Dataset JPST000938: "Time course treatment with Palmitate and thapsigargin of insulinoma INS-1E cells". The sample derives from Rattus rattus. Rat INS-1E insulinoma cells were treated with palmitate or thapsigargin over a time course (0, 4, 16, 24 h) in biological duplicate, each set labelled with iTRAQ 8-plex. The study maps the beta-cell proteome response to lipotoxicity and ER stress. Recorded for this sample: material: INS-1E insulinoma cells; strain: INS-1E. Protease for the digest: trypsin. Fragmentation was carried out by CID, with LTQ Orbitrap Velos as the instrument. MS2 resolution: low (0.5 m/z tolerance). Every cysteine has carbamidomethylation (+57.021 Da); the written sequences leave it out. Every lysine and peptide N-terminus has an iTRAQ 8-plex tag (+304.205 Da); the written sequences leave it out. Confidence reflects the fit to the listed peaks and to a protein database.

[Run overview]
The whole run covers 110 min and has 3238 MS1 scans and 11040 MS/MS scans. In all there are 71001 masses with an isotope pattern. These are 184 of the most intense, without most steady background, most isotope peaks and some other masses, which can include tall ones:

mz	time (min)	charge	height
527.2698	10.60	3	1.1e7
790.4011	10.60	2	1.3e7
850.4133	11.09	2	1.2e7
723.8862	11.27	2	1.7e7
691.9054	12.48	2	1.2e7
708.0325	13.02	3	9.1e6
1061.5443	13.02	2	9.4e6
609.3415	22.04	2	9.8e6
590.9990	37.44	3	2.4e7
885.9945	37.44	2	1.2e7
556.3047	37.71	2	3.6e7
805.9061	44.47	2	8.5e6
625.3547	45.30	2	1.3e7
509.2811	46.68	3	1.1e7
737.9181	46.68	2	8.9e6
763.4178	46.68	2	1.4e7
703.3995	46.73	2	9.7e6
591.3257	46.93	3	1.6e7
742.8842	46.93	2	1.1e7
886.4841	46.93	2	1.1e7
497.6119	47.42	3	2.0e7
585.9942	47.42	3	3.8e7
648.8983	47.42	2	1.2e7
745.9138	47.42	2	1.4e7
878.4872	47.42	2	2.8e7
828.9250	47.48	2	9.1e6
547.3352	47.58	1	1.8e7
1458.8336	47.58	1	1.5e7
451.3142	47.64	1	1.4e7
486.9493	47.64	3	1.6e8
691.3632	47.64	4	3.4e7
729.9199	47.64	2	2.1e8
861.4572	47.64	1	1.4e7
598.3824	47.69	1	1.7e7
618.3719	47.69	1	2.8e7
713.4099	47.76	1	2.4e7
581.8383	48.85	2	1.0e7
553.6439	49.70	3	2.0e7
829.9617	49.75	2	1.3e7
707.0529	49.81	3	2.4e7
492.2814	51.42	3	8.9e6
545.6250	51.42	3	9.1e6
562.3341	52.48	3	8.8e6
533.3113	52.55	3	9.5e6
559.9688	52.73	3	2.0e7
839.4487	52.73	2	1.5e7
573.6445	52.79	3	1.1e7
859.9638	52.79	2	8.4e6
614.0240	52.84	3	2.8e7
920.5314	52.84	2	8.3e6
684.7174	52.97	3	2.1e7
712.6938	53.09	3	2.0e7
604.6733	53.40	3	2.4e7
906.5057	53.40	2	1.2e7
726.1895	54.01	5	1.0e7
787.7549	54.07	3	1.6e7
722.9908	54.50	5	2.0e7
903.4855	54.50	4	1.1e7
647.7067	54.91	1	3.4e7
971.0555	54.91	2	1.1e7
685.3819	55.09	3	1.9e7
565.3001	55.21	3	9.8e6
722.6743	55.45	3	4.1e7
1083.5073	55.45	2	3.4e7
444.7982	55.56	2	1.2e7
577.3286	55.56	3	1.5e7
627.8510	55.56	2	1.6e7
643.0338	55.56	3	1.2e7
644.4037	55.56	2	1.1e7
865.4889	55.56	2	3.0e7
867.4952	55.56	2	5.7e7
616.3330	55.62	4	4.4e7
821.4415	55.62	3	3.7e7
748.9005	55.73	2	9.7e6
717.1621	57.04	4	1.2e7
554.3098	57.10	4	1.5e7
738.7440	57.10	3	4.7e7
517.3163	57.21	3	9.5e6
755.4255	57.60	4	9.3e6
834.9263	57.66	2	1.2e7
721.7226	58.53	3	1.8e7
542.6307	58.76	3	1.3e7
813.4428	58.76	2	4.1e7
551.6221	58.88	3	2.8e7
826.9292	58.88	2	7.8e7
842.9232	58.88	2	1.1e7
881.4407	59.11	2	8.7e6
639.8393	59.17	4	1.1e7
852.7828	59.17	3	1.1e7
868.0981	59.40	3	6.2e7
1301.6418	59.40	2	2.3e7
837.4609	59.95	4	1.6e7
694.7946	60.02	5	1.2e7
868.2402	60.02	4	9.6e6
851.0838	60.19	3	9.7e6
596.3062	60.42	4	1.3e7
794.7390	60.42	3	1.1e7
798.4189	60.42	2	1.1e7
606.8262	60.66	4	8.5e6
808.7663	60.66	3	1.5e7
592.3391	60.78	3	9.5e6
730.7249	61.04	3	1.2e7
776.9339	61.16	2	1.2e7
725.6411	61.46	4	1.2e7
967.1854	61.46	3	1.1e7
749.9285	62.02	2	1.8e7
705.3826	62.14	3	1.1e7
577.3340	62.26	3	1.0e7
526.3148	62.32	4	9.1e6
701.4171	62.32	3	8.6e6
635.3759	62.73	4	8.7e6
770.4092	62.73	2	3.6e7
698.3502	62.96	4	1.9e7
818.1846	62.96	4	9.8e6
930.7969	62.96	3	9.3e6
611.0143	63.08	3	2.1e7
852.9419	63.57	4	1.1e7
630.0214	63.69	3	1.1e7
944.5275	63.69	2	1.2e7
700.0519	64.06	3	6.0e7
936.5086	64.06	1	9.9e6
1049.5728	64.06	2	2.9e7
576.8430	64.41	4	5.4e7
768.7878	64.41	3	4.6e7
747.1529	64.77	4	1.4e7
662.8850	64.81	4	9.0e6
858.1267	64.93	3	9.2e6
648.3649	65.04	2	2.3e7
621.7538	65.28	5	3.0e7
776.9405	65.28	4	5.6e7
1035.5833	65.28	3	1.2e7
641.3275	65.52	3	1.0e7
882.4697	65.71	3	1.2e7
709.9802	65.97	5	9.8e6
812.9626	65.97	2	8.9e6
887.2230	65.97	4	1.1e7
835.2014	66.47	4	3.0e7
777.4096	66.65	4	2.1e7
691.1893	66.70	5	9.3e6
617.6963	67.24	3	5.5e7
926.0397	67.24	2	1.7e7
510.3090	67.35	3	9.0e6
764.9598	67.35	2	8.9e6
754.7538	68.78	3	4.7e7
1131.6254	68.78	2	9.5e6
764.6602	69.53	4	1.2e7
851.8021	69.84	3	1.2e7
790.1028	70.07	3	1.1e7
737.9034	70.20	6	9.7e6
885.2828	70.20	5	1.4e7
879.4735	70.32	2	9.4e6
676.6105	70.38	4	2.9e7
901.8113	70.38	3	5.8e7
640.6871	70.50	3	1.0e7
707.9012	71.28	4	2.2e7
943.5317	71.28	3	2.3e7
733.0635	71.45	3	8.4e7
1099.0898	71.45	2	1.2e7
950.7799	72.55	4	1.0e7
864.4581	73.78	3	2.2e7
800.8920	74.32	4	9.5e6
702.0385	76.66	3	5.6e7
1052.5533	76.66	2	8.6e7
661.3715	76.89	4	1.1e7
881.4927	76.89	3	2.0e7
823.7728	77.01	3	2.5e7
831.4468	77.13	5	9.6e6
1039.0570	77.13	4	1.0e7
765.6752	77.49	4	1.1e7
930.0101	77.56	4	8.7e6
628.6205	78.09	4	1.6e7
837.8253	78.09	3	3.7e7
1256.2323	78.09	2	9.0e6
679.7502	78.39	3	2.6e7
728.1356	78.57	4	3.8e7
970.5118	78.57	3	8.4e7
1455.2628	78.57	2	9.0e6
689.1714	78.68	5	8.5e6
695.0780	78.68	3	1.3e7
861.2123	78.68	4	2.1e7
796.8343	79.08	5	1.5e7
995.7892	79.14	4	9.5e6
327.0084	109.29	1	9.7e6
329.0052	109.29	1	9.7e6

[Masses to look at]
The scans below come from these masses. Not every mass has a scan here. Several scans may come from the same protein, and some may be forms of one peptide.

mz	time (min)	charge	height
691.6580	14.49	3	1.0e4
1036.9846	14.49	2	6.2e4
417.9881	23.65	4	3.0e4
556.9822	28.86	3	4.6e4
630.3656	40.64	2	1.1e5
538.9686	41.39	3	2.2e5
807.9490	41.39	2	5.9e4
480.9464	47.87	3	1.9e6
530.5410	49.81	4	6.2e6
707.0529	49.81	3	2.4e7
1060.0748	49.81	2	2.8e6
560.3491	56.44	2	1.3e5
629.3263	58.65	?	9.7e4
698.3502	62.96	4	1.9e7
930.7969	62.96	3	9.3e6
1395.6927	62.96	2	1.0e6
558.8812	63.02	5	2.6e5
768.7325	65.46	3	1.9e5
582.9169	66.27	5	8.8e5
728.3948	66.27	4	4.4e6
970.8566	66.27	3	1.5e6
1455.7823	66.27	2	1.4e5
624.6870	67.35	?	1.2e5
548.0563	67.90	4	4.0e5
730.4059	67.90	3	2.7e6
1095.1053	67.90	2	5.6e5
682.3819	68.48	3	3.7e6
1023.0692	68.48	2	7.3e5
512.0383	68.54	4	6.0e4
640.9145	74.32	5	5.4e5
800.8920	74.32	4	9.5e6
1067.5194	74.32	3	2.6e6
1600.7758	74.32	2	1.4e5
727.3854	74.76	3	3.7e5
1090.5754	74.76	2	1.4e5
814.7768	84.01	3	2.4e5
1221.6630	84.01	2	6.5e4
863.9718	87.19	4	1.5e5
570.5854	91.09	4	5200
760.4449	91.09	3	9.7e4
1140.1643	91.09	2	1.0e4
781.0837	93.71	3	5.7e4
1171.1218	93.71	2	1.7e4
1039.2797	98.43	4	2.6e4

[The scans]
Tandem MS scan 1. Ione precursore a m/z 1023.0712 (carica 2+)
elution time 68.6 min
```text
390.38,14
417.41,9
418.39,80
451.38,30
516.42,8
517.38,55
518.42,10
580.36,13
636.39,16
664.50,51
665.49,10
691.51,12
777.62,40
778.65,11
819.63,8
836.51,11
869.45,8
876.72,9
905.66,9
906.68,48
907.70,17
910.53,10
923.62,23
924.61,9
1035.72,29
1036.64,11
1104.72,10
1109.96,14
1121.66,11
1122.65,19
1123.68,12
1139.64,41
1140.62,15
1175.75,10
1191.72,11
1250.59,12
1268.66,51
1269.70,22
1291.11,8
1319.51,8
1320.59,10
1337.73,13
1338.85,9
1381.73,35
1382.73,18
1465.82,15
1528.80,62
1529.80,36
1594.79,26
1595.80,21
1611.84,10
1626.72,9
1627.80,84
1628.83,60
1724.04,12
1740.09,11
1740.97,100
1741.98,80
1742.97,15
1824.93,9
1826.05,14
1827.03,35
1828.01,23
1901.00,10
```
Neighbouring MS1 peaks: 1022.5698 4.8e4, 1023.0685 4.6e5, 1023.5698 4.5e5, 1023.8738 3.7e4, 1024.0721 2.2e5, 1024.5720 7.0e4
ID: IVFLEESSQQEK
Estimated confidence: very high, 99%
From: Guanine deaminase (Gda, Q9WTT6, Rattus norvegicus)
Assigned peaks: y1 (451.38), y2 (580.36), y4 (836.51), y5 (923.62), y7 (1139.64), y8 (1268.66), y9 (1381.73), y10 (1528.80), y11 (1627.80), b1 (418.39), b2 (517.38), b3 (664.50), b4 (777.62), b5 (906.68), b6 (1035.72), b7 (1122.65), b9 (1337.73), b10 (1465.82), b11 (1594.79), y4-17 (819.63), y7-18 (1121.66), y8-18 (1250.59), b7-18 (1104.72), b8-18 (1191.72), a1 (390.38), a3 (636.39), y9^2 or y3-17 (691.51), b2 13C (518.42), b3 13C (665.49), b4 13C (778.65), b5 13C (907.70), y5 13C (924.61), b6 13C (1036.64), b7 13C (1123.68), y7 13C (1140.62), y8 13C (1269.70), b9 13C (1338.85), y9 13C (1382.73), y10 13C (1529.80), b11 13C (1595.80), y11 13C (1628.83)

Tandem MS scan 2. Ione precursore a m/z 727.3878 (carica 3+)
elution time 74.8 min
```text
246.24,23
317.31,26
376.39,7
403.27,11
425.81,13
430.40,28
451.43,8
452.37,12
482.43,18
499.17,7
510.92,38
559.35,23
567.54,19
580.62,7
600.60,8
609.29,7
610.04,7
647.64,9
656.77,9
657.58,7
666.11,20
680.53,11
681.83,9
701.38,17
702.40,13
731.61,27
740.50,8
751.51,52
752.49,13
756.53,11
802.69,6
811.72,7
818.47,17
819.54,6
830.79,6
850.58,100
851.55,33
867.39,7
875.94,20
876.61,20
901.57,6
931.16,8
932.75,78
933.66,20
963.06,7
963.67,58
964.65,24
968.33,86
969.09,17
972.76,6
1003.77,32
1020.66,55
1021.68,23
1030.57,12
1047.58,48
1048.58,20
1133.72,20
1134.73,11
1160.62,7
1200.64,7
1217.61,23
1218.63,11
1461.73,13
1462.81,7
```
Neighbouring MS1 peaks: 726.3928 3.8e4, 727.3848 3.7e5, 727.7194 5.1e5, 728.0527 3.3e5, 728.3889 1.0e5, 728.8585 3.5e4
ID: FGGGGAVLGIDNVCELAAR
Estimated confidence: very high, 99%
From: Nuclear receptor subfamily 2 group F member 6 (Nr2f6, O09017, Rattus norvegicus)
Assigned peaks: y2 (246.24), y3 (317.31), y4 (430.40), y5 (559.35), y7 (818.47), y9 (1047.58), y10 (1160.62), y11 (1217.61), y11^2 (609.29), y12^2 (666.11), b1 (452.37), b5 (680.53), b6 (751.51), b6^2 (376.39), b7 (850.58), b7^2 (425.81), b8 (963.67), b8^2 (482.43), b9 (1020.66), b9^2 (510.92), b10 (1133.72), b10^2 (567.54), b12^2 (681.83), b13^2 (731.61), b14^2 (811.72), b15^2 (875.94), b16^2 (932.75), b17^2 (968.33), b18^2 (1003.77), y6-18 (701.38), y9-17 (1030.57), y11-17 (1200.64), y11-18^2 (600.60), b14-18^2 (802.69), b6 13C (752.49), y7 13C (819.54), b7 13C (851.55), b8 13C (964.65), b9 13C (1021.68), y9 13C (1048.58), b10 13C (1134.73), y11 13C (1218.63)

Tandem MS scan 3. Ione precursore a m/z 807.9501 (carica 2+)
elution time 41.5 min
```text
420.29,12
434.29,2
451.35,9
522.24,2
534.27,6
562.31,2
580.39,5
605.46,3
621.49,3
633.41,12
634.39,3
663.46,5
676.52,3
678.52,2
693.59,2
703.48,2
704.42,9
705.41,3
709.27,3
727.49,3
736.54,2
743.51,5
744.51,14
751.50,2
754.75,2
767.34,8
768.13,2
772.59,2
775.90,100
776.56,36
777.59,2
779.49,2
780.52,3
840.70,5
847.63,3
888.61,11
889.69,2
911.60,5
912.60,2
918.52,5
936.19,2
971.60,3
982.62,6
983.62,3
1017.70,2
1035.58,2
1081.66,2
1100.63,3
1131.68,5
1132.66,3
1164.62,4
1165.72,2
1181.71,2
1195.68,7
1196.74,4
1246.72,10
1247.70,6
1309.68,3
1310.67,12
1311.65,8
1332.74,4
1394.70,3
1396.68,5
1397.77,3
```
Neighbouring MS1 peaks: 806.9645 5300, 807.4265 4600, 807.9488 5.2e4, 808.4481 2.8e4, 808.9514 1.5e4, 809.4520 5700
ID: DNVAALM(ox)EK
Estimated confidence: very high, 99%
From: non-specific serine/threonine protein kinase (Vrk1, A0A8I5XW39, Rattus norvegicus)
Assigned peaks: y1 (451.35), y2 (580.39), y3 (727.49), y5 (911.60), y6 (982.62), y7 (1081.66), y8 (1195.68), b1 (420.29), b2 (534.27), b3 (633.41), b4 (704.42), b6 (888.61), b7 (1035.58), b8 (1164.62), y2-18 (562.31), b7-18 (1017.70), a3 (605.46), b3 13C (634.39), b4 13C (705.41), b6 13C (889.69), y5 13C (912.60), y6 13C (983.62), b8 13C (1165.72), y8 13C (1196.74)

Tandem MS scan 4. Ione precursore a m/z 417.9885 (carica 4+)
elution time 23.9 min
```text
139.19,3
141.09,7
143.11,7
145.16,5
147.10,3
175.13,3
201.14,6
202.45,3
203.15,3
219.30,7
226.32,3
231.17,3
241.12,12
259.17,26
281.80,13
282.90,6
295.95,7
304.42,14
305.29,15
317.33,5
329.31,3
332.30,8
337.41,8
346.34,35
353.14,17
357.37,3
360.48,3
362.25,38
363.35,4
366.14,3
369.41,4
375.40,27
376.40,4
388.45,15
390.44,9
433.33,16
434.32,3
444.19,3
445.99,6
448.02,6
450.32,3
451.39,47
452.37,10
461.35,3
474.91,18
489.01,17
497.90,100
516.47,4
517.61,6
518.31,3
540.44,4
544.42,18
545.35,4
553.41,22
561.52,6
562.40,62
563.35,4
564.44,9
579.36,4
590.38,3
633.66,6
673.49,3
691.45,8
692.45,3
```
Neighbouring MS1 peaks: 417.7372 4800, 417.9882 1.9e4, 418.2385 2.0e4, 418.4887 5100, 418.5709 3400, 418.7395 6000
ID: VGENADSQIK
Estimated confidence: very high, 99%
From: Histone H1.0 (H1-0, P43278, Rattus norvegicus)
Assigned peaks: y1 (451.39), y2 (564.44), y4^2 (390.44), b2 (461.35), b3 (590.38), b5^2 (388.45), b8^2 (553.41), b8-18^2 (544.42), a3 (562.40), a2 or y1-18 (433.33), y1 13C (452.37)

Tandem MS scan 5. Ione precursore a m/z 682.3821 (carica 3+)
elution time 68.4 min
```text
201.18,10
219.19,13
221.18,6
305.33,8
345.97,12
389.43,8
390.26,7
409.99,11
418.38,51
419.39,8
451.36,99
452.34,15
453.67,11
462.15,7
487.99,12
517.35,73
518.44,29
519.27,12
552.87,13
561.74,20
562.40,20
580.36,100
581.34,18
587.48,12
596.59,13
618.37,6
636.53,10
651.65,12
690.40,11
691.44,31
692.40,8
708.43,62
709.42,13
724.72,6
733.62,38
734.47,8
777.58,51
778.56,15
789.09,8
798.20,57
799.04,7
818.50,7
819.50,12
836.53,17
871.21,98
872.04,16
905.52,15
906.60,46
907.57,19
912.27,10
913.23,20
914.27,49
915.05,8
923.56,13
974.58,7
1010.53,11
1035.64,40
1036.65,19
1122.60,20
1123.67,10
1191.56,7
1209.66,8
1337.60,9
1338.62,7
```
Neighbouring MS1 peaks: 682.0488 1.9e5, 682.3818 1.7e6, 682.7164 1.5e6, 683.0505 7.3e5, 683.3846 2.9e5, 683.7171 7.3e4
Same neutral mass as scan 1, in a different charge state and at about the same time. The peaks in common include scan 1's b2, b4, b5, b6, y1, y2, y4 and y5.
ID: IVFLEESSQQEK
Estimated confidence: very high, 99%
From: Guanine deaminase (Gda, Q9WTT6, Rattus norvegicus)
Assigned peaks: y1 (451.36), y2 (580.36), y3 (708.43), y4 (836.53), y5 (923.56), y5^2 (462.15), y6 (1010.53), y9^2 (691.44), b1 (418.38), b2 (517.35), b4 (777.58), b4^2 (389.43), b5 (906.60), b6 (1035.64), b8 (1209.66), b10^2 (733.62), b11^2 (798.20), y3-18 (690.40), y4-18 (818.50), y4-17 (819.50), y5-18 (905.52), b7-18^2 (552.87), b8-18^2 (596.59), b11-18^2 (789.09), a3 (636.53), b7 or y7-17 (1122.60), b1 13C (419.39), y1 13C (452.34), y2 13C (581.34), y3 13C (709.42), b4 13C (778.56), b5 13C (907.57), b6 13C (1036.65)

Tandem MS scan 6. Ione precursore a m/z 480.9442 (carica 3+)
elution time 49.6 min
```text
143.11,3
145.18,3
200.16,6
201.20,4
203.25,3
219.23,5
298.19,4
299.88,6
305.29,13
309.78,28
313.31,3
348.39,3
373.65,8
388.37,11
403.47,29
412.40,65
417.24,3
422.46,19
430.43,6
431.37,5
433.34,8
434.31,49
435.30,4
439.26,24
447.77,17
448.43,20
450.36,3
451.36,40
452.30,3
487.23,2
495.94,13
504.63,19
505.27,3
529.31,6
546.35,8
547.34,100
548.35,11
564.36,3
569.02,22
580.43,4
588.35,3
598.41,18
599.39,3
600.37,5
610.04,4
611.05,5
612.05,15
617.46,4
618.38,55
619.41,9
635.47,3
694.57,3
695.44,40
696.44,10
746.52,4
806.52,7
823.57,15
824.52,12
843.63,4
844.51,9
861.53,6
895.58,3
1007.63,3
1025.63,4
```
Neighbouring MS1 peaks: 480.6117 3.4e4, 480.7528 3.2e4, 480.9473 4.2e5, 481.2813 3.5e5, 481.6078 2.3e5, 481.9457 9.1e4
ID: EIAQD(-h2o)FK
Estimated confidence: high, 90%
From: Histone H3.1 (Q6LED0, Rattus norvegicus) (or a close relative)
Assigned peaks: y1 (451.36), y2 (598.41), y3 (695.44), y4 (823.57), y4^2 (412.40), y5^2 (447.77), y6 (1007.63), y6^2 (504.63), b1 (434.31), b2 (547.34), b3 (618.38), b3^2 (309.78), b4 (746.52), b5 (843.63), b5^2 (422.46), b6^2 (495.94), y1-18 (433.34), y2-18 (580.43), y4-18^2 (403.47), b2-18 (529.31), b3-18 (600.37), b1 13C (435.30), y1 13C (452.30), b2 13C (548.35), y2 13C (599.39), b3 13C (619.41), y3 13C (696.44)

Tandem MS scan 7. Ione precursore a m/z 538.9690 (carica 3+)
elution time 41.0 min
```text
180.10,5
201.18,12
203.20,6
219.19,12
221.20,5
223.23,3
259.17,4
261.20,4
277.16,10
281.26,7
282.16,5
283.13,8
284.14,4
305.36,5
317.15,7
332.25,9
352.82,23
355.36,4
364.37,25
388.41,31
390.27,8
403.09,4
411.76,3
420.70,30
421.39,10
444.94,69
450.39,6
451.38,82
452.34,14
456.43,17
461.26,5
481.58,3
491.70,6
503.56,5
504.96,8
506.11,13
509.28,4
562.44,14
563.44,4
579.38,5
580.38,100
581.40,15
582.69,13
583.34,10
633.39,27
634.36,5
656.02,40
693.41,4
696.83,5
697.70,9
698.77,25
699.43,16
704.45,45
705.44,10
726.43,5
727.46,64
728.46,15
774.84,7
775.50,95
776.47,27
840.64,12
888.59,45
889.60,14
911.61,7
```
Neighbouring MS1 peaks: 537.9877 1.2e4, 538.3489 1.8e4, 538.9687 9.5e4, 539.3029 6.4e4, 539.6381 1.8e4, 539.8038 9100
Same neutral mass as scan 3, in a different charge state and at about the same time. Shared peaks include scan 3's b3, b4, b6, y1, y2, y3 and y5.
ID: DNVAALM(ox)EK
Estimated confidence: very high, 99%
From: non-specific serine/threonine protein kinase (Vrk1, A0A8I5XW39, Rattus norvegicus)
Assigned peaks: y1 (451.38), y2 (580.38), y3 (727.46), y3^2 (364.37), y4 (840.64), y4^2 (420.70), y5 (911.61), y5^2 (456.43), b3 (633.39), b4 (704.45), b4^2 (352.82), b5 (775.50), b5^2 (388.41), b6 (888.59), b6^2 (444.94), y2-18 (562.44), y1 13C (452.34), y2 13C (581.40), b3 13C (634.36), b4 13C (705.44), y3 13C (728.46), b5 13C (776.47), b6 13C (889.60)

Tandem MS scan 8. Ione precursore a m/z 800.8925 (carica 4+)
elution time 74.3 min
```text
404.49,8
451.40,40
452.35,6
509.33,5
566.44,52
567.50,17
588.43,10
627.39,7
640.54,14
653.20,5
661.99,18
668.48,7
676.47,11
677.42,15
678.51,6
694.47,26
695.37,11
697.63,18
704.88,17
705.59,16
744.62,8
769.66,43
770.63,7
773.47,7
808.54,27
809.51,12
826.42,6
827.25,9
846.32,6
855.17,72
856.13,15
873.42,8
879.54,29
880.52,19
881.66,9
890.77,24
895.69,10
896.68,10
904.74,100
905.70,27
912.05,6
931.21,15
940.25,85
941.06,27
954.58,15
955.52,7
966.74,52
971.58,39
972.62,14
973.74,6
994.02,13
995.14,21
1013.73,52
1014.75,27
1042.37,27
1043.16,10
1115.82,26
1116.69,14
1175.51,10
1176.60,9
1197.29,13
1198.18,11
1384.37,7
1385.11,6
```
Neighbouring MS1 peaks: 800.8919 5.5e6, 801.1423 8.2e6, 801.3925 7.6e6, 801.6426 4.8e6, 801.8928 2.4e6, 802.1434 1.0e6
ID: VTYLVHDFEEGGGVAM(ox)GM(ox)YNQDK
Estimated confidence: very high, 99%
From: Isocitrate dehydrogenase [NADP] cytoplasmic (Idh1, P41562, Rattus norvegicus)
Assigned peaks: y1 (451.40), y2 (566.44), y3 (694.47), y4 (808.54), y5 (971.58), y7 (1175.51), y7^2 (588.43), y8^2 (661.99), y9^2 (697.63), b1 (404.49), b3 (668.48), b6^2 (509.33), b9^2 (704.88), b10^2 (769.66), b12^2 (826.42), b13^2 (855.17), b14^2 (904.74), b15^2 (940.25), b16^2 (1013.73), b17^2 (1042.37), b18^2 (1115.82), b19^2 (1197.29), y3-18 (676.47), y3-17 (677.42), y5-17 (954.58), b14-18^2 (895.69), b15-18^2 (931.21), b8^2 or a3 (640.54), y1 13C (452.35), y2 13C (567.50), y3-17 13C (678.51), y3 13C (695.37), y4 13C (809.51), y5-17 13C (955.52), y5 13C (972.62), y7 13C (1176.60)

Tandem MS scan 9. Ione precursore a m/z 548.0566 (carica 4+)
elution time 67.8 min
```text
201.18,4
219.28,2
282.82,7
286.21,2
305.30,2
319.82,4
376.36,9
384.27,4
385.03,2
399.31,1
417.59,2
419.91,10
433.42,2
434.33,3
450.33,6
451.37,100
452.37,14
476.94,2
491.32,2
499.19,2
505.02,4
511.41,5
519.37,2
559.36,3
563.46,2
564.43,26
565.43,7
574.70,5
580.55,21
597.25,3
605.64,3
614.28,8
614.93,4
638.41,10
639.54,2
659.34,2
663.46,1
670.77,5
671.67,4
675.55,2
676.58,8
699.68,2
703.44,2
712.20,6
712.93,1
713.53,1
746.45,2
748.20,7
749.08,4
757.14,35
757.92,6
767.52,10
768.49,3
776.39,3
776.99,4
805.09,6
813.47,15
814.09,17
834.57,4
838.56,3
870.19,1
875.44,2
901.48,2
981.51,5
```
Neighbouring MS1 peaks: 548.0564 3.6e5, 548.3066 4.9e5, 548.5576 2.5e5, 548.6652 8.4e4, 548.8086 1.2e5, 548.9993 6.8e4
ID: AYVEANQM(ox)LGDLIK
Estimated confidence: high, 90%
From: Pyruvate carboxylase, mitochondrial (Pc, P52873, Rattus norvegicus)
Assigned peaks: y1 (451.37), y2 (564.43), y2^2 (282.82), y9^2 (676.58), y11^2 (776.39), b1 (376.36), b3 (638.41), b4 (767.52), b5 (838.56), b5^2 (419.91), b11^2 (757.14), b12^2 (813.47), y1-17 (434.33), a2 (511.41), y1 13C (452.37), y2 13C (565.43), b3 13C (639.54), b4 13C (768.49)

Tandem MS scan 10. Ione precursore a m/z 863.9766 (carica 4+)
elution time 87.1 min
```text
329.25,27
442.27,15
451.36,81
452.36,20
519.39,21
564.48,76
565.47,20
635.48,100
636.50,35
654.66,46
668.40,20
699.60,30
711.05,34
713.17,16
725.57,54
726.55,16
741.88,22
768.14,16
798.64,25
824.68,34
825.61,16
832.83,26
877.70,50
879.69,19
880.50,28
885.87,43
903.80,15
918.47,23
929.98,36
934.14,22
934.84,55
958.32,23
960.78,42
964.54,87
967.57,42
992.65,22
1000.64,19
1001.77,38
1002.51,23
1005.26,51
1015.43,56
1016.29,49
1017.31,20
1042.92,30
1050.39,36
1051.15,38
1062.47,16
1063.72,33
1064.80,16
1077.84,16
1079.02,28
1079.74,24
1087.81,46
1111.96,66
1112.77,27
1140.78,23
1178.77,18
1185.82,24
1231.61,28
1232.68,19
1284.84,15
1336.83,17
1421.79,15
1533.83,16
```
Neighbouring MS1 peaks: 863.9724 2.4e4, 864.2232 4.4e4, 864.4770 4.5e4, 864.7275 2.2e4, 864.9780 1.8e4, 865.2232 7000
ID: TIAECLADELINAAKGSSN(deam)SYAIK
Estimated confidence: moderate, 80%
From: Small ribosomal subunit protein uS7 (Rps5, F7FP79, Rattus norvegicus), if the peptide is right
Assigned peaks: y1 (451.36), y2 (564.48), y3 (635.48), y4 (798.64), y5 (885.87), y6 (1000.64), y7 (1087.81), y10^2 (832.83), y12^2 (903.80), y13^2 (960.78), b2 (519.39), b5 (879.69), b6 (992.65), b7 (1063.72), b8 (1178.77), b11 (1533.83), b12^2 (824.68), b15^2 (1111.96), b19^2 (1284.84), y9 or y18^2 (1231.61), y1 13C (452.36), y2 13C (565.47), y3 13C (636.50), b7 13C (1064.80)

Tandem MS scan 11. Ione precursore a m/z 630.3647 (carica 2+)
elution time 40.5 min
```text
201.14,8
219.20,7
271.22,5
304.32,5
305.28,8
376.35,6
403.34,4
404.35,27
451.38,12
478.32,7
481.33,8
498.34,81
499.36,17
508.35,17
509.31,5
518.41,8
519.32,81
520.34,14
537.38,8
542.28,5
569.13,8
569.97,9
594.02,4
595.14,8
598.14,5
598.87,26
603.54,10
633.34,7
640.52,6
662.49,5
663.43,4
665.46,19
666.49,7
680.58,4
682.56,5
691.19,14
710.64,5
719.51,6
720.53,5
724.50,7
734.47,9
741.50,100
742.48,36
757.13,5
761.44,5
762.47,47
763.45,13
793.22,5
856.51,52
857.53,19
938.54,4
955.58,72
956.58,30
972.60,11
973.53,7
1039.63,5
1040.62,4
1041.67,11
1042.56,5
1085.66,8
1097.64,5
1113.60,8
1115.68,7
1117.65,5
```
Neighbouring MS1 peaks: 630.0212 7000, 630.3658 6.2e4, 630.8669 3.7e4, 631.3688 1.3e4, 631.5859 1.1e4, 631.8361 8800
ID: VDNEPIIR
Estimated confidence: very high, 99%
From: RAS p21 protein activator 4 (Rasa4, D3ZQH9, Rattus norvegicus)
Assigned peaks: y4 (498.34), y6 (741.50), y7 (856.51), b1 (404.35), b2 (519.32), b3 (633.34), b4 (762.47), b6 (972.60), b7 (1085.66), y2-17 (271.22), y4-17 (481.33), y6-17 (724.50), b6-17 (955.58), a1 (376.35), a4 (734.47), y4 13C (499.36), b2 13C (520.34), y6 13C (742.48), b4 13C (763.45), y7 13C (857.53), b6-17 13C (956.58), b6 13C (973.53)

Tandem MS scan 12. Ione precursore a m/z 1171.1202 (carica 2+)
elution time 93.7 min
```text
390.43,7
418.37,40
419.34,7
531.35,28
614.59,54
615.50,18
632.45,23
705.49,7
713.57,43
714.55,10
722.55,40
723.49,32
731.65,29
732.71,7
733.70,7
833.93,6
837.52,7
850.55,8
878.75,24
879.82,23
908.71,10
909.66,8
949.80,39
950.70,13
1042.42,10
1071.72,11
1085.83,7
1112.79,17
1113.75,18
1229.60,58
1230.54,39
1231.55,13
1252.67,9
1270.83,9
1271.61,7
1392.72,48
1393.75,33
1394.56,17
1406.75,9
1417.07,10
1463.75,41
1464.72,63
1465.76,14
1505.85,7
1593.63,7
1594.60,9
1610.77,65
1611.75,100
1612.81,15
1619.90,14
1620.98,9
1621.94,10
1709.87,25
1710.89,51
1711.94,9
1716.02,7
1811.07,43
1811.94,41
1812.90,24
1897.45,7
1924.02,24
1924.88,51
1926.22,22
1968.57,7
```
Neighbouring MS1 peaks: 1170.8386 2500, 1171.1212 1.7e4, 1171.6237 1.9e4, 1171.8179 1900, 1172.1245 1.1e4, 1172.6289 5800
ID: LLTVFAYGTYADYLAEAR
Estimated confidence: very high, 99%
From: COP9 signalosome subunit 7A (Cops7a, G3V8Z9, Rattus norvegicus)
Assigned peaks: y6 (722.55), y7 (837.52), y8 (908.71), y9 (1071.72), y11 (1229.60), y12 (1392.72), y13 (1463.75), y14 (1610.77), y15 (1709.87), y16 (1811.07), y17 (1924.02), b1 (418.37), b2 (531.35), b3 (632.45), b4 (731.65), b5 (878.75), b6 (949.80), b7 (1112.79), b9 (1270.83), b12 (1619.90), y6-17 (705.49), b4-18 (713.57), a1 (390.43), a5 (850.55), b1 13C (419.34), b4-18 13C (714.55), b4 13C (732.71), b6 13C (950.70), y11 13C (1230.54), y12 13C (1393.75), b12 13C (1620.98), y16 13C (1811.94)

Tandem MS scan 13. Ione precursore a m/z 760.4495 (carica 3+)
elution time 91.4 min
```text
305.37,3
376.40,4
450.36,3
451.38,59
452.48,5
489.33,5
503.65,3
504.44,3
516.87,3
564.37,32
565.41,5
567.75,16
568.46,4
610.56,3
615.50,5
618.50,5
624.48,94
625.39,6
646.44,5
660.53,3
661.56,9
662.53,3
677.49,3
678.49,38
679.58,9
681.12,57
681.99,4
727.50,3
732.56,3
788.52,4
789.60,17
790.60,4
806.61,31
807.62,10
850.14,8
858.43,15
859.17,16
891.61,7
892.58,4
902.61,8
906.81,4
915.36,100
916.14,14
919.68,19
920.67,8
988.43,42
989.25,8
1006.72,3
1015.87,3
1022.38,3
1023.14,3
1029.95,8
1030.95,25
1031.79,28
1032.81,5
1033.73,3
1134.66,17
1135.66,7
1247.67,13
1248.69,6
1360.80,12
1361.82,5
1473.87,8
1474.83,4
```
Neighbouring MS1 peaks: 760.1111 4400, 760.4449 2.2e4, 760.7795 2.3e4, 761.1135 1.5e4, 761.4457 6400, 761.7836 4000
ID: ALECLDQLLLQNIK
Estimated confidence: high, 90%
From: Condensin-2 complex subunit D3 (Ncapd3, A0A140UHX3, Rattus norvegicus)
Assigned peaks: y1 (451.38), y2 (564.37), y3 (678.49), y4 (806.61), y5 (919.68), y6^2 (516.87), b1 (376.40), b2 (489.33), b3 (618.50), b5 (891.61), b7 (1134.66), b7^2 (567.75), b8 (1247.67), b8^2 (624.48), b9 (1360.80), b9^2 (681.12), b10 (1473.87), b12^2 (858.43), b13^2 (915.36), y3-18 (660.53), y3-17 (661.56), y4-18 (788.52), y4-17 (789.60), y5-17 (902.61), b8-18^2 (615.50), y1 13C (452.48), y2 13C (565.41), y3-17 13C (662.53), y3 13C (679.58), y4-17 13C (790.60), y4 13C (807.62), b5 13C (892.58), y5 13C (920.67), b7 13C (1135.66), b8 13C (1248.69), b9 13C (1361.82), b10 13C (1474.83)

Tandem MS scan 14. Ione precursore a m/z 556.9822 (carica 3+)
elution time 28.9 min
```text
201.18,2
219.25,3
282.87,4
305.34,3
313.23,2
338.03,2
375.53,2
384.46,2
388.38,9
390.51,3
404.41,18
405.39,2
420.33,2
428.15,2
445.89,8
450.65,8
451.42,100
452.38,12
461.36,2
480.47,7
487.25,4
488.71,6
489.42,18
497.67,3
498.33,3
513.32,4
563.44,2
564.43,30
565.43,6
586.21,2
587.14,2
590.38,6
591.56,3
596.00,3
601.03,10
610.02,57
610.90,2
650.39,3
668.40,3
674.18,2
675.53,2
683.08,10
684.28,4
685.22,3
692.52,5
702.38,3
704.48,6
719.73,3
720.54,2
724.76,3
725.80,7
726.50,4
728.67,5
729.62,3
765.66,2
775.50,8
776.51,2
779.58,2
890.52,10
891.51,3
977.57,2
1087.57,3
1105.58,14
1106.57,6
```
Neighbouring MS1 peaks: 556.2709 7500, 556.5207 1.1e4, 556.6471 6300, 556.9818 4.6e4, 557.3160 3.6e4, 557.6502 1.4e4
Same neutral mass as scan 4, at another charge, but 5 min later. Shared peaks include scan 4's b2, b3, b5^2, y1 and y2.
ID: VGENADSQIK
Estimated confidence: very high, 99%
From: Histone H1.0 (H1-0, P43278, Rattus norvegicus)
Assigned peaks: y1 (451.42), y2 (564.43), y3 (692.52), y4 (779.58), b1 (404.41), b2 (461.36), b3 (590.38), b4 (704.48), b5 (775.50), b5^2 (388.38), b6 (890.52), b6^2 (445.89), b7 (977.57), b7^2 (489.42), b8 (1105.58), b9^2 (610.02), b8-18 (1087.57), b9-18^2 (601.03), b1 13C (405.39), y1 13C (452.38), y2 13C (565.43), b5 13C (776.51), b6 13C (891.51), b8 13C (1106.57)

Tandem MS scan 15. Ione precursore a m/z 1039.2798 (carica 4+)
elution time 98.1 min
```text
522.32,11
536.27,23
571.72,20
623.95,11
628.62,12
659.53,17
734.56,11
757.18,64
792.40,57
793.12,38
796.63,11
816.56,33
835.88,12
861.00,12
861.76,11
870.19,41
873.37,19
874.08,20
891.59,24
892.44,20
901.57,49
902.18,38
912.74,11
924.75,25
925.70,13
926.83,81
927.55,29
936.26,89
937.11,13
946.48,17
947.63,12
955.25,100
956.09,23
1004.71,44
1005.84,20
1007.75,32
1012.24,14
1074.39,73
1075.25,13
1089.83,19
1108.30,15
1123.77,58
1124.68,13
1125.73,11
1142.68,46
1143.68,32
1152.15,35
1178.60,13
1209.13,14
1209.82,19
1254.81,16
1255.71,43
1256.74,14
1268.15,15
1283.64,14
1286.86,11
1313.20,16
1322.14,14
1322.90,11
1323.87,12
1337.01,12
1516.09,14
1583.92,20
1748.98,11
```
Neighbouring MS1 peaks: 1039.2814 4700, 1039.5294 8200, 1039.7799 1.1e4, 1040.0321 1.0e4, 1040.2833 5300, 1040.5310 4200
ID: no peptide assigned

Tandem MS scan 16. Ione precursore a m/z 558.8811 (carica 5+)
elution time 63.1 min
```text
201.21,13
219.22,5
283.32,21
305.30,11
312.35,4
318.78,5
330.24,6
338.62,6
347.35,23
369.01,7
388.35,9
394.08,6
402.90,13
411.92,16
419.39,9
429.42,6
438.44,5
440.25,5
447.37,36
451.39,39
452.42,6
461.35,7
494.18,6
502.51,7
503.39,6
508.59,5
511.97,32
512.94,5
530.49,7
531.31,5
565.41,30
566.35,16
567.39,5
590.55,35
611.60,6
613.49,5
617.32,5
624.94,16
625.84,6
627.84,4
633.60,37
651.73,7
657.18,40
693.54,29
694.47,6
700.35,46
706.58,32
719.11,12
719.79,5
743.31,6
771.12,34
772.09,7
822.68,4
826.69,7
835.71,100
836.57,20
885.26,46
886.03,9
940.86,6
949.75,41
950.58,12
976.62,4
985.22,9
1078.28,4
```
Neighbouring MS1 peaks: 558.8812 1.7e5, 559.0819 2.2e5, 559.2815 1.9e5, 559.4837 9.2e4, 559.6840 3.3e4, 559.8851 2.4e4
ID: NFFTRYDYEEVEAEGANK
Estimated confidence: very high, 99%
From: Phosphoglucomutase-1 (Pgm1, P38652, Rattus norvegicus)
Assigned peaks: y1 (451.39), y2 (565.41), y2^2 (283.32), y3^2 (318.78), y4 (693.54), y4^2 (347.35), y5 (822.68), y5^2 (411.92), y6^2 (447.37), y7^2 (511.97), b1 (419.39), b7^2 (624.94), b8^2 (706.58), b9^2 (771.12), b10^2 (835.71), b11^2 (885.26), b12^2 (949.75), b13^2 (985.22), b15^2 (1078.28), y1 13C (452.42), y4 13C (694.47)

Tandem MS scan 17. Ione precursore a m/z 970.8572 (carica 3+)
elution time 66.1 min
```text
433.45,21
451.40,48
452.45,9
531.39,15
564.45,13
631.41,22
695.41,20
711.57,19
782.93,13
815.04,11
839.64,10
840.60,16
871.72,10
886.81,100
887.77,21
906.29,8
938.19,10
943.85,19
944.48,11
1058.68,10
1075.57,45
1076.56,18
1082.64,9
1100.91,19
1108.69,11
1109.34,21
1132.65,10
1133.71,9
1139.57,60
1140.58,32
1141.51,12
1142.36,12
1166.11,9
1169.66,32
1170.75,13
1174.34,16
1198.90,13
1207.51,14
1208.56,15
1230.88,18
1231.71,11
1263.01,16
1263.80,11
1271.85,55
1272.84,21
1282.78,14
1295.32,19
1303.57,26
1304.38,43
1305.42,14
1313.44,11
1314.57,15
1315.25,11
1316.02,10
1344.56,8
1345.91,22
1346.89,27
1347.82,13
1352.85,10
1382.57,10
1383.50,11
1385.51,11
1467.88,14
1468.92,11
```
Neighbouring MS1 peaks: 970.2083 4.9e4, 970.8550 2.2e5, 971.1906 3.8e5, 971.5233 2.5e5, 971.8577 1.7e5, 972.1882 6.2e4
ID: QM(ox)DTNNDGKLSLEEFIK
Estimated confidence: very high, 99%
From: Hippocalcin-like protein 1 (Hpcal1, P62749, Rattus norvegicus)
Assigned peaks: y1 (451.40), y2 (564.45), y3 (711.57), y4 (840.60), y6 (1082.64), y7 (1169.66), y8 (1282.78), y10^2 (886.81), y11^2 (944.48), y14^2 (1108.69), b3 (695.41), b7 (1139.57), b9^2 (815.04), b10^2 (871.72), b14^2 (1100.91), b15^2 (1174.34), b1 or y1-18 (433.45), b16^2 or y16-18^2 (1230.88), y1 13C (452.45), b7 13C (1140.58), y7 13C (1170.75)

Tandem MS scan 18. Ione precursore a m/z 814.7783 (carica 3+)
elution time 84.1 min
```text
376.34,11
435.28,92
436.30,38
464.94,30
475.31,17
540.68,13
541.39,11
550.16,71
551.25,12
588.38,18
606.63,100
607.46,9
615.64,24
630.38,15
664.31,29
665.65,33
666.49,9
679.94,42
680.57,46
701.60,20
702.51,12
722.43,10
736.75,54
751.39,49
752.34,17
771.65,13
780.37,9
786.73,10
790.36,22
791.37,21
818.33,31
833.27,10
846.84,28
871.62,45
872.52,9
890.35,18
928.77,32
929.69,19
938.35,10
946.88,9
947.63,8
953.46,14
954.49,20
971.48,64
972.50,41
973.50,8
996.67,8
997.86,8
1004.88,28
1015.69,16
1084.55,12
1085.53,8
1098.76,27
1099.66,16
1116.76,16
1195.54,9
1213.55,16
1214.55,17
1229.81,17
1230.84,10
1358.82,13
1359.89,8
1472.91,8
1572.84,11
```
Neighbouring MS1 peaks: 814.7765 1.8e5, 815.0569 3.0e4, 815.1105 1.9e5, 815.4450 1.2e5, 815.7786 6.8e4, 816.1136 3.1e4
ID: AVLLNLSTIELYGSNDPYR
Estimated confidence: very high, 99%
From: Syntaxin-binding protein 5 (Stxbp5, Q9WU70, Rattus norvegicus)
Assigned peaks: y3 (435.28), y4 (550.16), y5 (664.31), y6 (751.39), y8 (971.48), y9 (1084.55), y10 (1213.55), y15^2 (871.62), b1 (376.34), b2 (475.31), b3 (588.38), b4 (701.60), b6 (928.77), b7 (1015.69), b8 (1116.76), b9 (1229.81), b9^2 (615.64), b10 (1358.82), b10^2 (679.94), b11^2 (736.75), b12^2 (818.33), b13^2 (846.84), b14^2 (890.35), b16^2 (1004.88), y7-18 (790.36), y8-18 (953.46), y8-17 (954.49), y10-18 (1195.54), b8-18 (1098.76), b9-18^2 (606.63), y4 13C (551.25), y6 13C (752.34), b6 13C (929.69), y8 13C (972.50), y9 13C (1085.53), b8-18 13C (1099.66), b9 13C (1230.84), b10 13C (1359.89)

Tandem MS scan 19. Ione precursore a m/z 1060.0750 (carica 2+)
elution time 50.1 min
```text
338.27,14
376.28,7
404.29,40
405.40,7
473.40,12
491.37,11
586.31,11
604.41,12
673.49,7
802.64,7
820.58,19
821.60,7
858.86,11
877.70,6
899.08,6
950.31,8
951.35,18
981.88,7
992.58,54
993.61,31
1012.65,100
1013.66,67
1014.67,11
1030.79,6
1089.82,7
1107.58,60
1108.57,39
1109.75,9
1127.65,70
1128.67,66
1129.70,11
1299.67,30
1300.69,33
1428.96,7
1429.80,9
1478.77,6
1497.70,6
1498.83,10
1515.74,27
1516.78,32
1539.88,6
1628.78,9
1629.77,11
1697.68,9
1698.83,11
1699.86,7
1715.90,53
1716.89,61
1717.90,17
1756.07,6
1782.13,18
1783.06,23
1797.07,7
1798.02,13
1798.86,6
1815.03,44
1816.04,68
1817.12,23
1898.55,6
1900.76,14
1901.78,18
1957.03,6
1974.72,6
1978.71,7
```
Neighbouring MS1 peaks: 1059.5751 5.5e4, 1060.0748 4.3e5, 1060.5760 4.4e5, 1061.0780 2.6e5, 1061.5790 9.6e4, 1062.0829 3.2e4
ID: VSISEGDDKIEYR
Estimated confidence: very high, 99%
From: rRNA 2'-O-methyltransferase fibrillarin (Fbl, P22509, Rattus norvegicus)
Assigned peaks: y2 (338.27), y5 (1012.65), y6 (1127.65), y8 (1299.67), y10 (1515.74), y11 (1628.78), y12 (1715.90), y12^2 (858.86), b1 (404.29), b2 (491.37), b3 (604.41), b5 (820.58), b6 (877.70), b7 (992.58), b8 (1107.58), b9 (1539.88), b11 (1782.13), y10-18 (1497.70), y10-17 (1498.83), y12-17 (1698.83), b2-18 (473.40), b3-18 (586.31), b4-18 (673.49), b5-18 (802.64), a1 (376.28), b1 13C (405.40), b5 13C (821.60), b7 13C (993.61), y5 13C (1013.66), b8 13C (1108.57), y12-17 13C (1699.86), y12 13C (1716.89), b11 13C (1783.06)

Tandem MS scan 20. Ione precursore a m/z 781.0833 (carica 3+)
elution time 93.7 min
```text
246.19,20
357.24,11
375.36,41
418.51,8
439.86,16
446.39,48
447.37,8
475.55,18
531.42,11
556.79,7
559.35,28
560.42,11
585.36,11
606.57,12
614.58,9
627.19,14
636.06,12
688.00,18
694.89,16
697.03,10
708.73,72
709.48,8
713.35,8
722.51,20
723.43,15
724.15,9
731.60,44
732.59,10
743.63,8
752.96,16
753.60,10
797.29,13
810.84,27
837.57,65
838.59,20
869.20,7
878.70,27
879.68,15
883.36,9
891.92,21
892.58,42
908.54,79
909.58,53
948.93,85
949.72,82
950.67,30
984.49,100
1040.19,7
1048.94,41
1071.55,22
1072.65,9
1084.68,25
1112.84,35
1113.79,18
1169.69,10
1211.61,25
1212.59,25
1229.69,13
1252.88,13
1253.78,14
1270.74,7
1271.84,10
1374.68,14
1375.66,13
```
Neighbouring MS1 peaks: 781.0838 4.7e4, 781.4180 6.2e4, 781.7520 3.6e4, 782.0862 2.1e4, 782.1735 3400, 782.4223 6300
The same neutral mass as scan 12, at another charge and at about the same time. Recurring here: that scan's b5, b7, b9, y6, y7, y8, y9 and y11.
ID: LLTVFAYGTYADYLAEAR
Estimated confidence: very high, 99%
From: COP9 signalosome subunit 7A (Cops7a, G3V8Z9, Rattus norvegicus)
Assigned peaks: y2 (246.19), y3 (375.36), y4 (446.39), y5 (559.35), y6 (722.51), y7 (837.57), y8 (908.54), y9 (1071.55), y11 (1229.69), y12^2 (697.03), b1 (418.51), b2 (531.42), b4 (731.60), b5 (878.70), b6^2 (475.55), b7 (1112.84), b8 (1169.69), b9 (1270.74), b9^2 (636.06), b11^2 (752.96), b12^2 (810.84), b14^2 (948.93), b15^2 (984.49), b16^2 (1048.94), y11-18^2 (606.57), y12-18^2 (688.00), b3-18 (614.58), b9-18 (1252.88), b9-18^2 (627.19), b10-18^2 (708.73), y4 13C (447.37), y5 13C (560.42), y7 13C (838.59), b5 13C (879.68), y8 13C (909.58), y9 13C (1072.65), b7 13C (1113.79)

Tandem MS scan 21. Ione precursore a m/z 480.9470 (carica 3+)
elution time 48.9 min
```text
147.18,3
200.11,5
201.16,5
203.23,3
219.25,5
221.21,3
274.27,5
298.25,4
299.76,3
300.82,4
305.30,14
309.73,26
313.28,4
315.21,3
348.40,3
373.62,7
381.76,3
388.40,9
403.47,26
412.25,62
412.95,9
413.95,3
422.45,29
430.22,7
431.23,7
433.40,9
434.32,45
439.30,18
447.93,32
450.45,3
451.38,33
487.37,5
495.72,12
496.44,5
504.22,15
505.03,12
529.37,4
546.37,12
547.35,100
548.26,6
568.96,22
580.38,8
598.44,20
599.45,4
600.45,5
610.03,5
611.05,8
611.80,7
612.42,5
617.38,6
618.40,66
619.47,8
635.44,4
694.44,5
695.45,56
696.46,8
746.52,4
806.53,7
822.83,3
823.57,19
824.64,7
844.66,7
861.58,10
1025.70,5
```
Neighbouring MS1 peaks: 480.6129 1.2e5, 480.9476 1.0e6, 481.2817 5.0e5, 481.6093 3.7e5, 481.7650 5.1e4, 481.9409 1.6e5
Same precursor as scan 6. Shared peaks include scan 6's b5^2, y1, y2, y3, y4, y4^2, y5^2 and y6^2.
ID: EIAQD(-h2o)FK
Estimated confidence: high, 90%
From: Histone H3.1 (Q6LED0, Rattus norvegicus) (or a close relative)
Assigned peaks: y1 (451.38), y2 (598.44), y2^2 (299.76), y3 (695.45), y4 (823.57), y4^2 (412.25), y5^2 (447.93), y6^2 (504.22), b1 (434.32), b2 (547.35), b3 (618.40), b3^2 (309.73), b4 (746.52), b5^2 (422.45), y1-18 (433.40), y2-18 (580.38), y4-17 (806.53), y4-18^2 (403.47), b2-18 (529.37), b3-18 (600.45), b2 13C (548.26), y2 13C (599.45), b3 13C (619.47), y3 13C (696.46), y4 13C (824.64)

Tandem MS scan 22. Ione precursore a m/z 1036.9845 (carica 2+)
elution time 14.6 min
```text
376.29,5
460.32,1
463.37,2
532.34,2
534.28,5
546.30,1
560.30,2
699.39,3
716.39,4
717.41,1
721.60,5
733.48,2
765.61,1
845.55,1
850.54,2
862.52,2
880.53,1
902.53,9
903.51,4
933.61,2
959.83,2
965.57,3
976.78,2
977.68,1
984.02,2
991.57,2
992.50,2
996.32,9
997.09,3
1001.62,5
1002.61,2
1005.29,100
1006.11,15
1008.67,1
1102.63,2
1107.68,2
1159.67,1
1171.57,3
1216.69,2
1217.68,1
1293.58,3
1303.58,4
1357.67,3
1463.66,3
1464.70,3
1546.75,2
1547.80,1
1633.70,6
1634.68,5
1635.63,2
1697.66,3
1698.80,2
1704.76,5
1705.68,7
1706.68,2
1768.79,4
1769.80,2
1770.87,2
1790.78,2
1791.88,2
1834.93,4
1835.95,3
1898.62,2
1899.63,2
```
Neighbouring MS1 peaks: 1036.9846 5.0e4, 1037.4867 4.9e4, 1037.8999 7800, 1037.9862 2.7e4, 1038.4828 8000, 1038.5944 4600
ID: ASM(ox)CSGGTVGEQQGLDR
Estimated confidence: high, 90%
From: Formin homology 2 domain containing 3 (Fhod3, F1LRX2, Rattus norvegicus)
Assigned peaks: y4 (460.32), y6 (716.39), y8 (902.53), y9 (1001.62), y12 (1216.69), y13 (1303.58), y14 (1463.66), y16 (1697.66), b1 (376.29), b9 (1171.57), b11 (1357.67), y6-17 (699.39), y6 13C (717.41), y8 13C (903.51), y9 13C (1002.61), y12 13C (1217.68), y14 13C (1464.70), y16 13C (1698.80)

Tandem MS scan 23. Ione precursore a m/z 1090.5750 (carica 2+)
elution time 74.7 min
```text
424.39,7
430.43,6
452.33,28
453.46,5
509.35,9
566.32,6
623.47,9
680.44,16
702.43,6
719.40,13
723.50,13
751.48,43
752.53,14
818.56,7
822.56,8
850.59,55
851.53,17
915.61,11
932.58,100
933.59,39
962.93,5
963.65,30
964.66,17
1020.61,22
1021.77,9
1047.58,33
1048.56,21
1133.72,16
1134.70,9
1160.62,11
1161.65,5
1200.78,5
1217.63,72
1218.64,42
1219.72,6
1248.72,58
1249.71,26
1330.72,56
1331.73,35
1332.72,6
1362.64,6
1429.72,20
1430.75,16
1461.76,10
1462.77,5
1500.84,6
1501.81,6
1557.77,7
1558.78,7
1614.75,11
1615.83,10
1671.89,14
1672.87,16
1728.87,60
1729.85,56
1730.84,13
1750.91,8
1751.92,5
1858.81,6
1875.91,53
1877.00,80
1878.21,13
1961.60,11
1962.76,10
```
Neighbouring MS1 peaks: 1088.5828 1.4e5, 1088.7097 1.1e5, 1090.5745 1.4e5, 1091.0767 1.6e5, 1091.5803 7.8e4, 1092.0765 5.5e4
The same neutral mass as scan 2, in a different charge state and at about the same time. The peaks in common include that scan's b8, b9, b10, y4, y7, y9, y10 and y11.
ID: FGGGGAVLGIDNVCELAAR
Estimated confidence: very high, 99%
From: Nuclear receptor subfamily 2 group F member 6 (Nr2f6, O09017, Rattus norvegicus)
Assigned peaks: y4 (430.43), y6 (719.40), y7 (818.56), y8 (932.58), y9 (1047.58), y10 (1160.62), y11 (1217.63), y12 (1330.72), y13 (1429.72), y14 (1500.84), y15 (1557.77), y16 (1614.75), y17 (1671.89), y18 (1728.87), b1 (452.33), b2 (509.35), b3 (566.32), b4 (623.47), b5 (680.44), b6 (751.48), b7 (850.59), b8 (963.65), b9 (1020.61), b10 (1133.72), b11 (1248.72), b12 (1362.64), b13 (1461.76), b15 (1750.91), y6-17 (702.43), a1 (424.39), a6 (723.50), a7 (822.56), b1 13C (453.46), b6 13C (752.53), b7 13C (851.53), y8 13C (933.59), b8 13C (964.66), b9 13C (1021.77), y9 13C (1048.56), b10 13C (1134.70), y10 13C (1161.65), y11 13C (1218.64), b11 13C (1249.71), y12 13C (1331.73), y13 13C (1430.75), b13 13C (1462.77), y14 13C (1501.81), y15 13C (1558.78), y16 13C (1615.83), y17 13C (1672.87), y18 13C (1729.85), b15 13C (1751.92)

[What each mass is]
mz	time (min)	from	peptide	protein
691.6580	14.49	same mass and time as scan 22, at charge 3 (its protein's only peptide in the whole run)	ASM(ox)CSGGTVGEQQGLDR	Fhod3 (rests on one peptide)
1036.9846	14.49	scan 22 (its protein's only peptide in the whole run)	ASM(ox)CSGGTVGEQQGLDR	Fhod3 (rests on one peptide)
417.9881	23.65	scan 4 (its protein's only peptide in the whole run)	VGENADSQIK	H1-0 (rests on one peptide)
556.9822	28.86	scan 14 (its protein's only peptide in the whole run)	VGENADSQIK	H1-0 (rests on one peptide)
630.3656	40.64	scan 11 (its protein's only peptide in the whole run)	VDNEPIIR	Rasa4 (rests on one peptide)
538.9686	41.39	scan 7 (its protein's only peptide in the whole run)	DNVAALM(ox)EK	Vrk1 (rests on one peptide)
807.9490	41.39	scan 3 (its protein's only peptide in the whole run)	DNVAALM(ox)EK	Vrk1 (rests on one peptide)
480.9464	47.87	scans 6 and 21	EIAQD(-h2o)FK	Histone H3.1 (Q6LED0) (or a close relative)
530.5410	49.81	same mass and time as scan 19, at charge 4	VSISEGDDKIEYR	Fbl
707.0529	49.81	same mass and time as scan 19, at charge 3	VSISEGDDKIEYR	Fbl
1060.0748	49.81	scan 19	VSISEGDDKIEYR	Fbl
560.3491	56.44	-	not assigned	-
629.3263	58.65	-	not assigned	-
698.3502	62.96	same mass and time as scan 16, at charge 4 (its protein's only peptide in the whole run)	NFFTRYDYEEVEAEGANK	Pgm1 (rests on one peptide)
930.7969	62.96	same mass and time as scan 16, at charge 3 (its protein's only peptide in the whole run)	NFFTRYDYEEVEAEGANK	Pgm1 (rests on one peptide)
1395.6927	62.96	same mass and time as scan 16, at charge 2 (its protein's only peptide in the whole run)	NFFTRYDYEEVEAEGANK	Pgm1 (rests on one peptide)
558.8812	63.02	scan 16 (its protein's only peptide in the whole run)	NFFTRYDYEEVEAEGANK	Pgm1 (rests on one peptide)
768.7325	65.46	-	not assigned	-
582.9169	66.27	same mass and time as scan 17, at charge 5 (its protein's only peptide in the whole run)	QM(ox)DTNNDGKLSLEEFIK	Hpcal1 (rests on one peptide)
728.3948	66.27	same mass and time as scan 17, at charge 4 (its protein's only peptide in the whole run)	QM(ox)DTNNDGKLSLEEFIK	Hpcal1 (rests on one peptide)
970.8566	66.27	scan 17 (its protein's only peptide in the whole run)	QM(ox)DTNNDGKLSLEEFIK	Hpcal1 (rests on one peptide)
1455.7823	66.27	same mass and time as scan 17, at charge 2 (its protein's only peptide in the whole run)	QM(ox)DTNNDGKLSLEEFIK	Hpcal1 (rests on one peptide)
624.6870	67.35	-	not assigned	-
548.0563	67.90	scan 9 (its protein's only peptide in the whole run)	AYVEANQM(ox)LGDLIK	Pc (rests on one peptide)
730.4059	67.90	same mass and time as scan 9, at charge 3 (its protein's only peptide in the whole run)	AYVEANQM(ox)LGDLIK	Pc (rests on one peptide)
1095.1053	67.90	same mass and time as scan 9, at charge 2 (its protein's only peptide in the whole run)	AYVEANQM(ox)LGDLIK	Pc (rests on one peptide)
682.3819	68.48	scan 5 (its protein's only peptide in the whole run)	IVFLEESSQQEK	Gda (rests on one peptide)
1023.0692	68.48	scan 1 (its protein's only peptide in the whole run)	IVFLEESSQQEK	Gda (rests on one peptide)
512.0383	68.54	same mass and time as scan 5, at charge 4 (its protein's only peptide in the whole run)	IVFLEESSQQEK	Gda (rests on one peptide)
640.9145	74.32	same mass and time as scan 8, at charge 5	VTYLVHDFEEGGGVAM(ox)GM(ox)YNQDK	Idh1
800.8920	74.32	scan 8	VTYLVHDFEEGGGVAM(ox)GM(ox)YNQDK	Idh1
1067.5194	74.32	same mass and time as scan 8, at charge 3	VTYLVHDFEEGGGVAM(ox)GM(ox)YNQDK	Idh1
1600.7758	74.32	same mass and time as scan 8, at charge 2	VTYLVHDFEEGGGVAM(ox)GM(ox)YNQDK	Idh1
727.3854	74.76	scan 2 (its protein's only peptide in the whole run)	FGGGGAVLGIDNVCELAAR	Nr2f6 (rests on one peptide)
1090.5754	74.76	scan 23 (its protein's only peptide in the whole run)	FGGGGAVLGIDNVCELAAR	Nr2f6 (rests on one peptide)
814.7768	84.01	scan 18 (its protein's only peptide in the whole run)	AVLLNLSTIELYGSNDPYR	Stxbp5 (rests on one peptide)
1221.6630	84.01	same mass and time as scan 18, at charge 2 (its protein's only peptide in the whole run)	AVLLNLSTIELYGSNDPYR	Stxbp5 (rests on one peptide)
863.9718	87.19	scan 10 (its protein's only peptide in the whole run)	TIAECLADELINAAKGSSN(deam)SYAIK (uncertain)	Rps5, if the peptide is right (rests on one peptide)
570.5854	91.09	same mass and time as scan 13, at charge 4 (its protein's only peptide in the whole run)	ALECLDQLLLQNIK	Ncapd3 (rests on one peptide)
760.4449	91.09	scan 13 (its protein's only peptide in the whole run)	ALECLDQLLLQNIK	Ncapd3 (rests on one peptide)
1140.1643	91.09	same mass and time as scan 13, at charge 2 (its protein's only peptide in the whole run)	ALECLDQLLLQNIK	Ncapd3 (rests on one peptide)
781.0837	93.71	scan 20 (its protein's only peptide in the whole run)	LLTVFAYGTYADYLAEAR	Cops7a (rests on one peptide)
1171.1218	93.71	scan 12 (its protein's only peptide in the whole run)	LLTVFAYGTYADYLAEAR	Cops7a (rests on one peptide)
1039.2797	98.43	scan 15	not assigned	-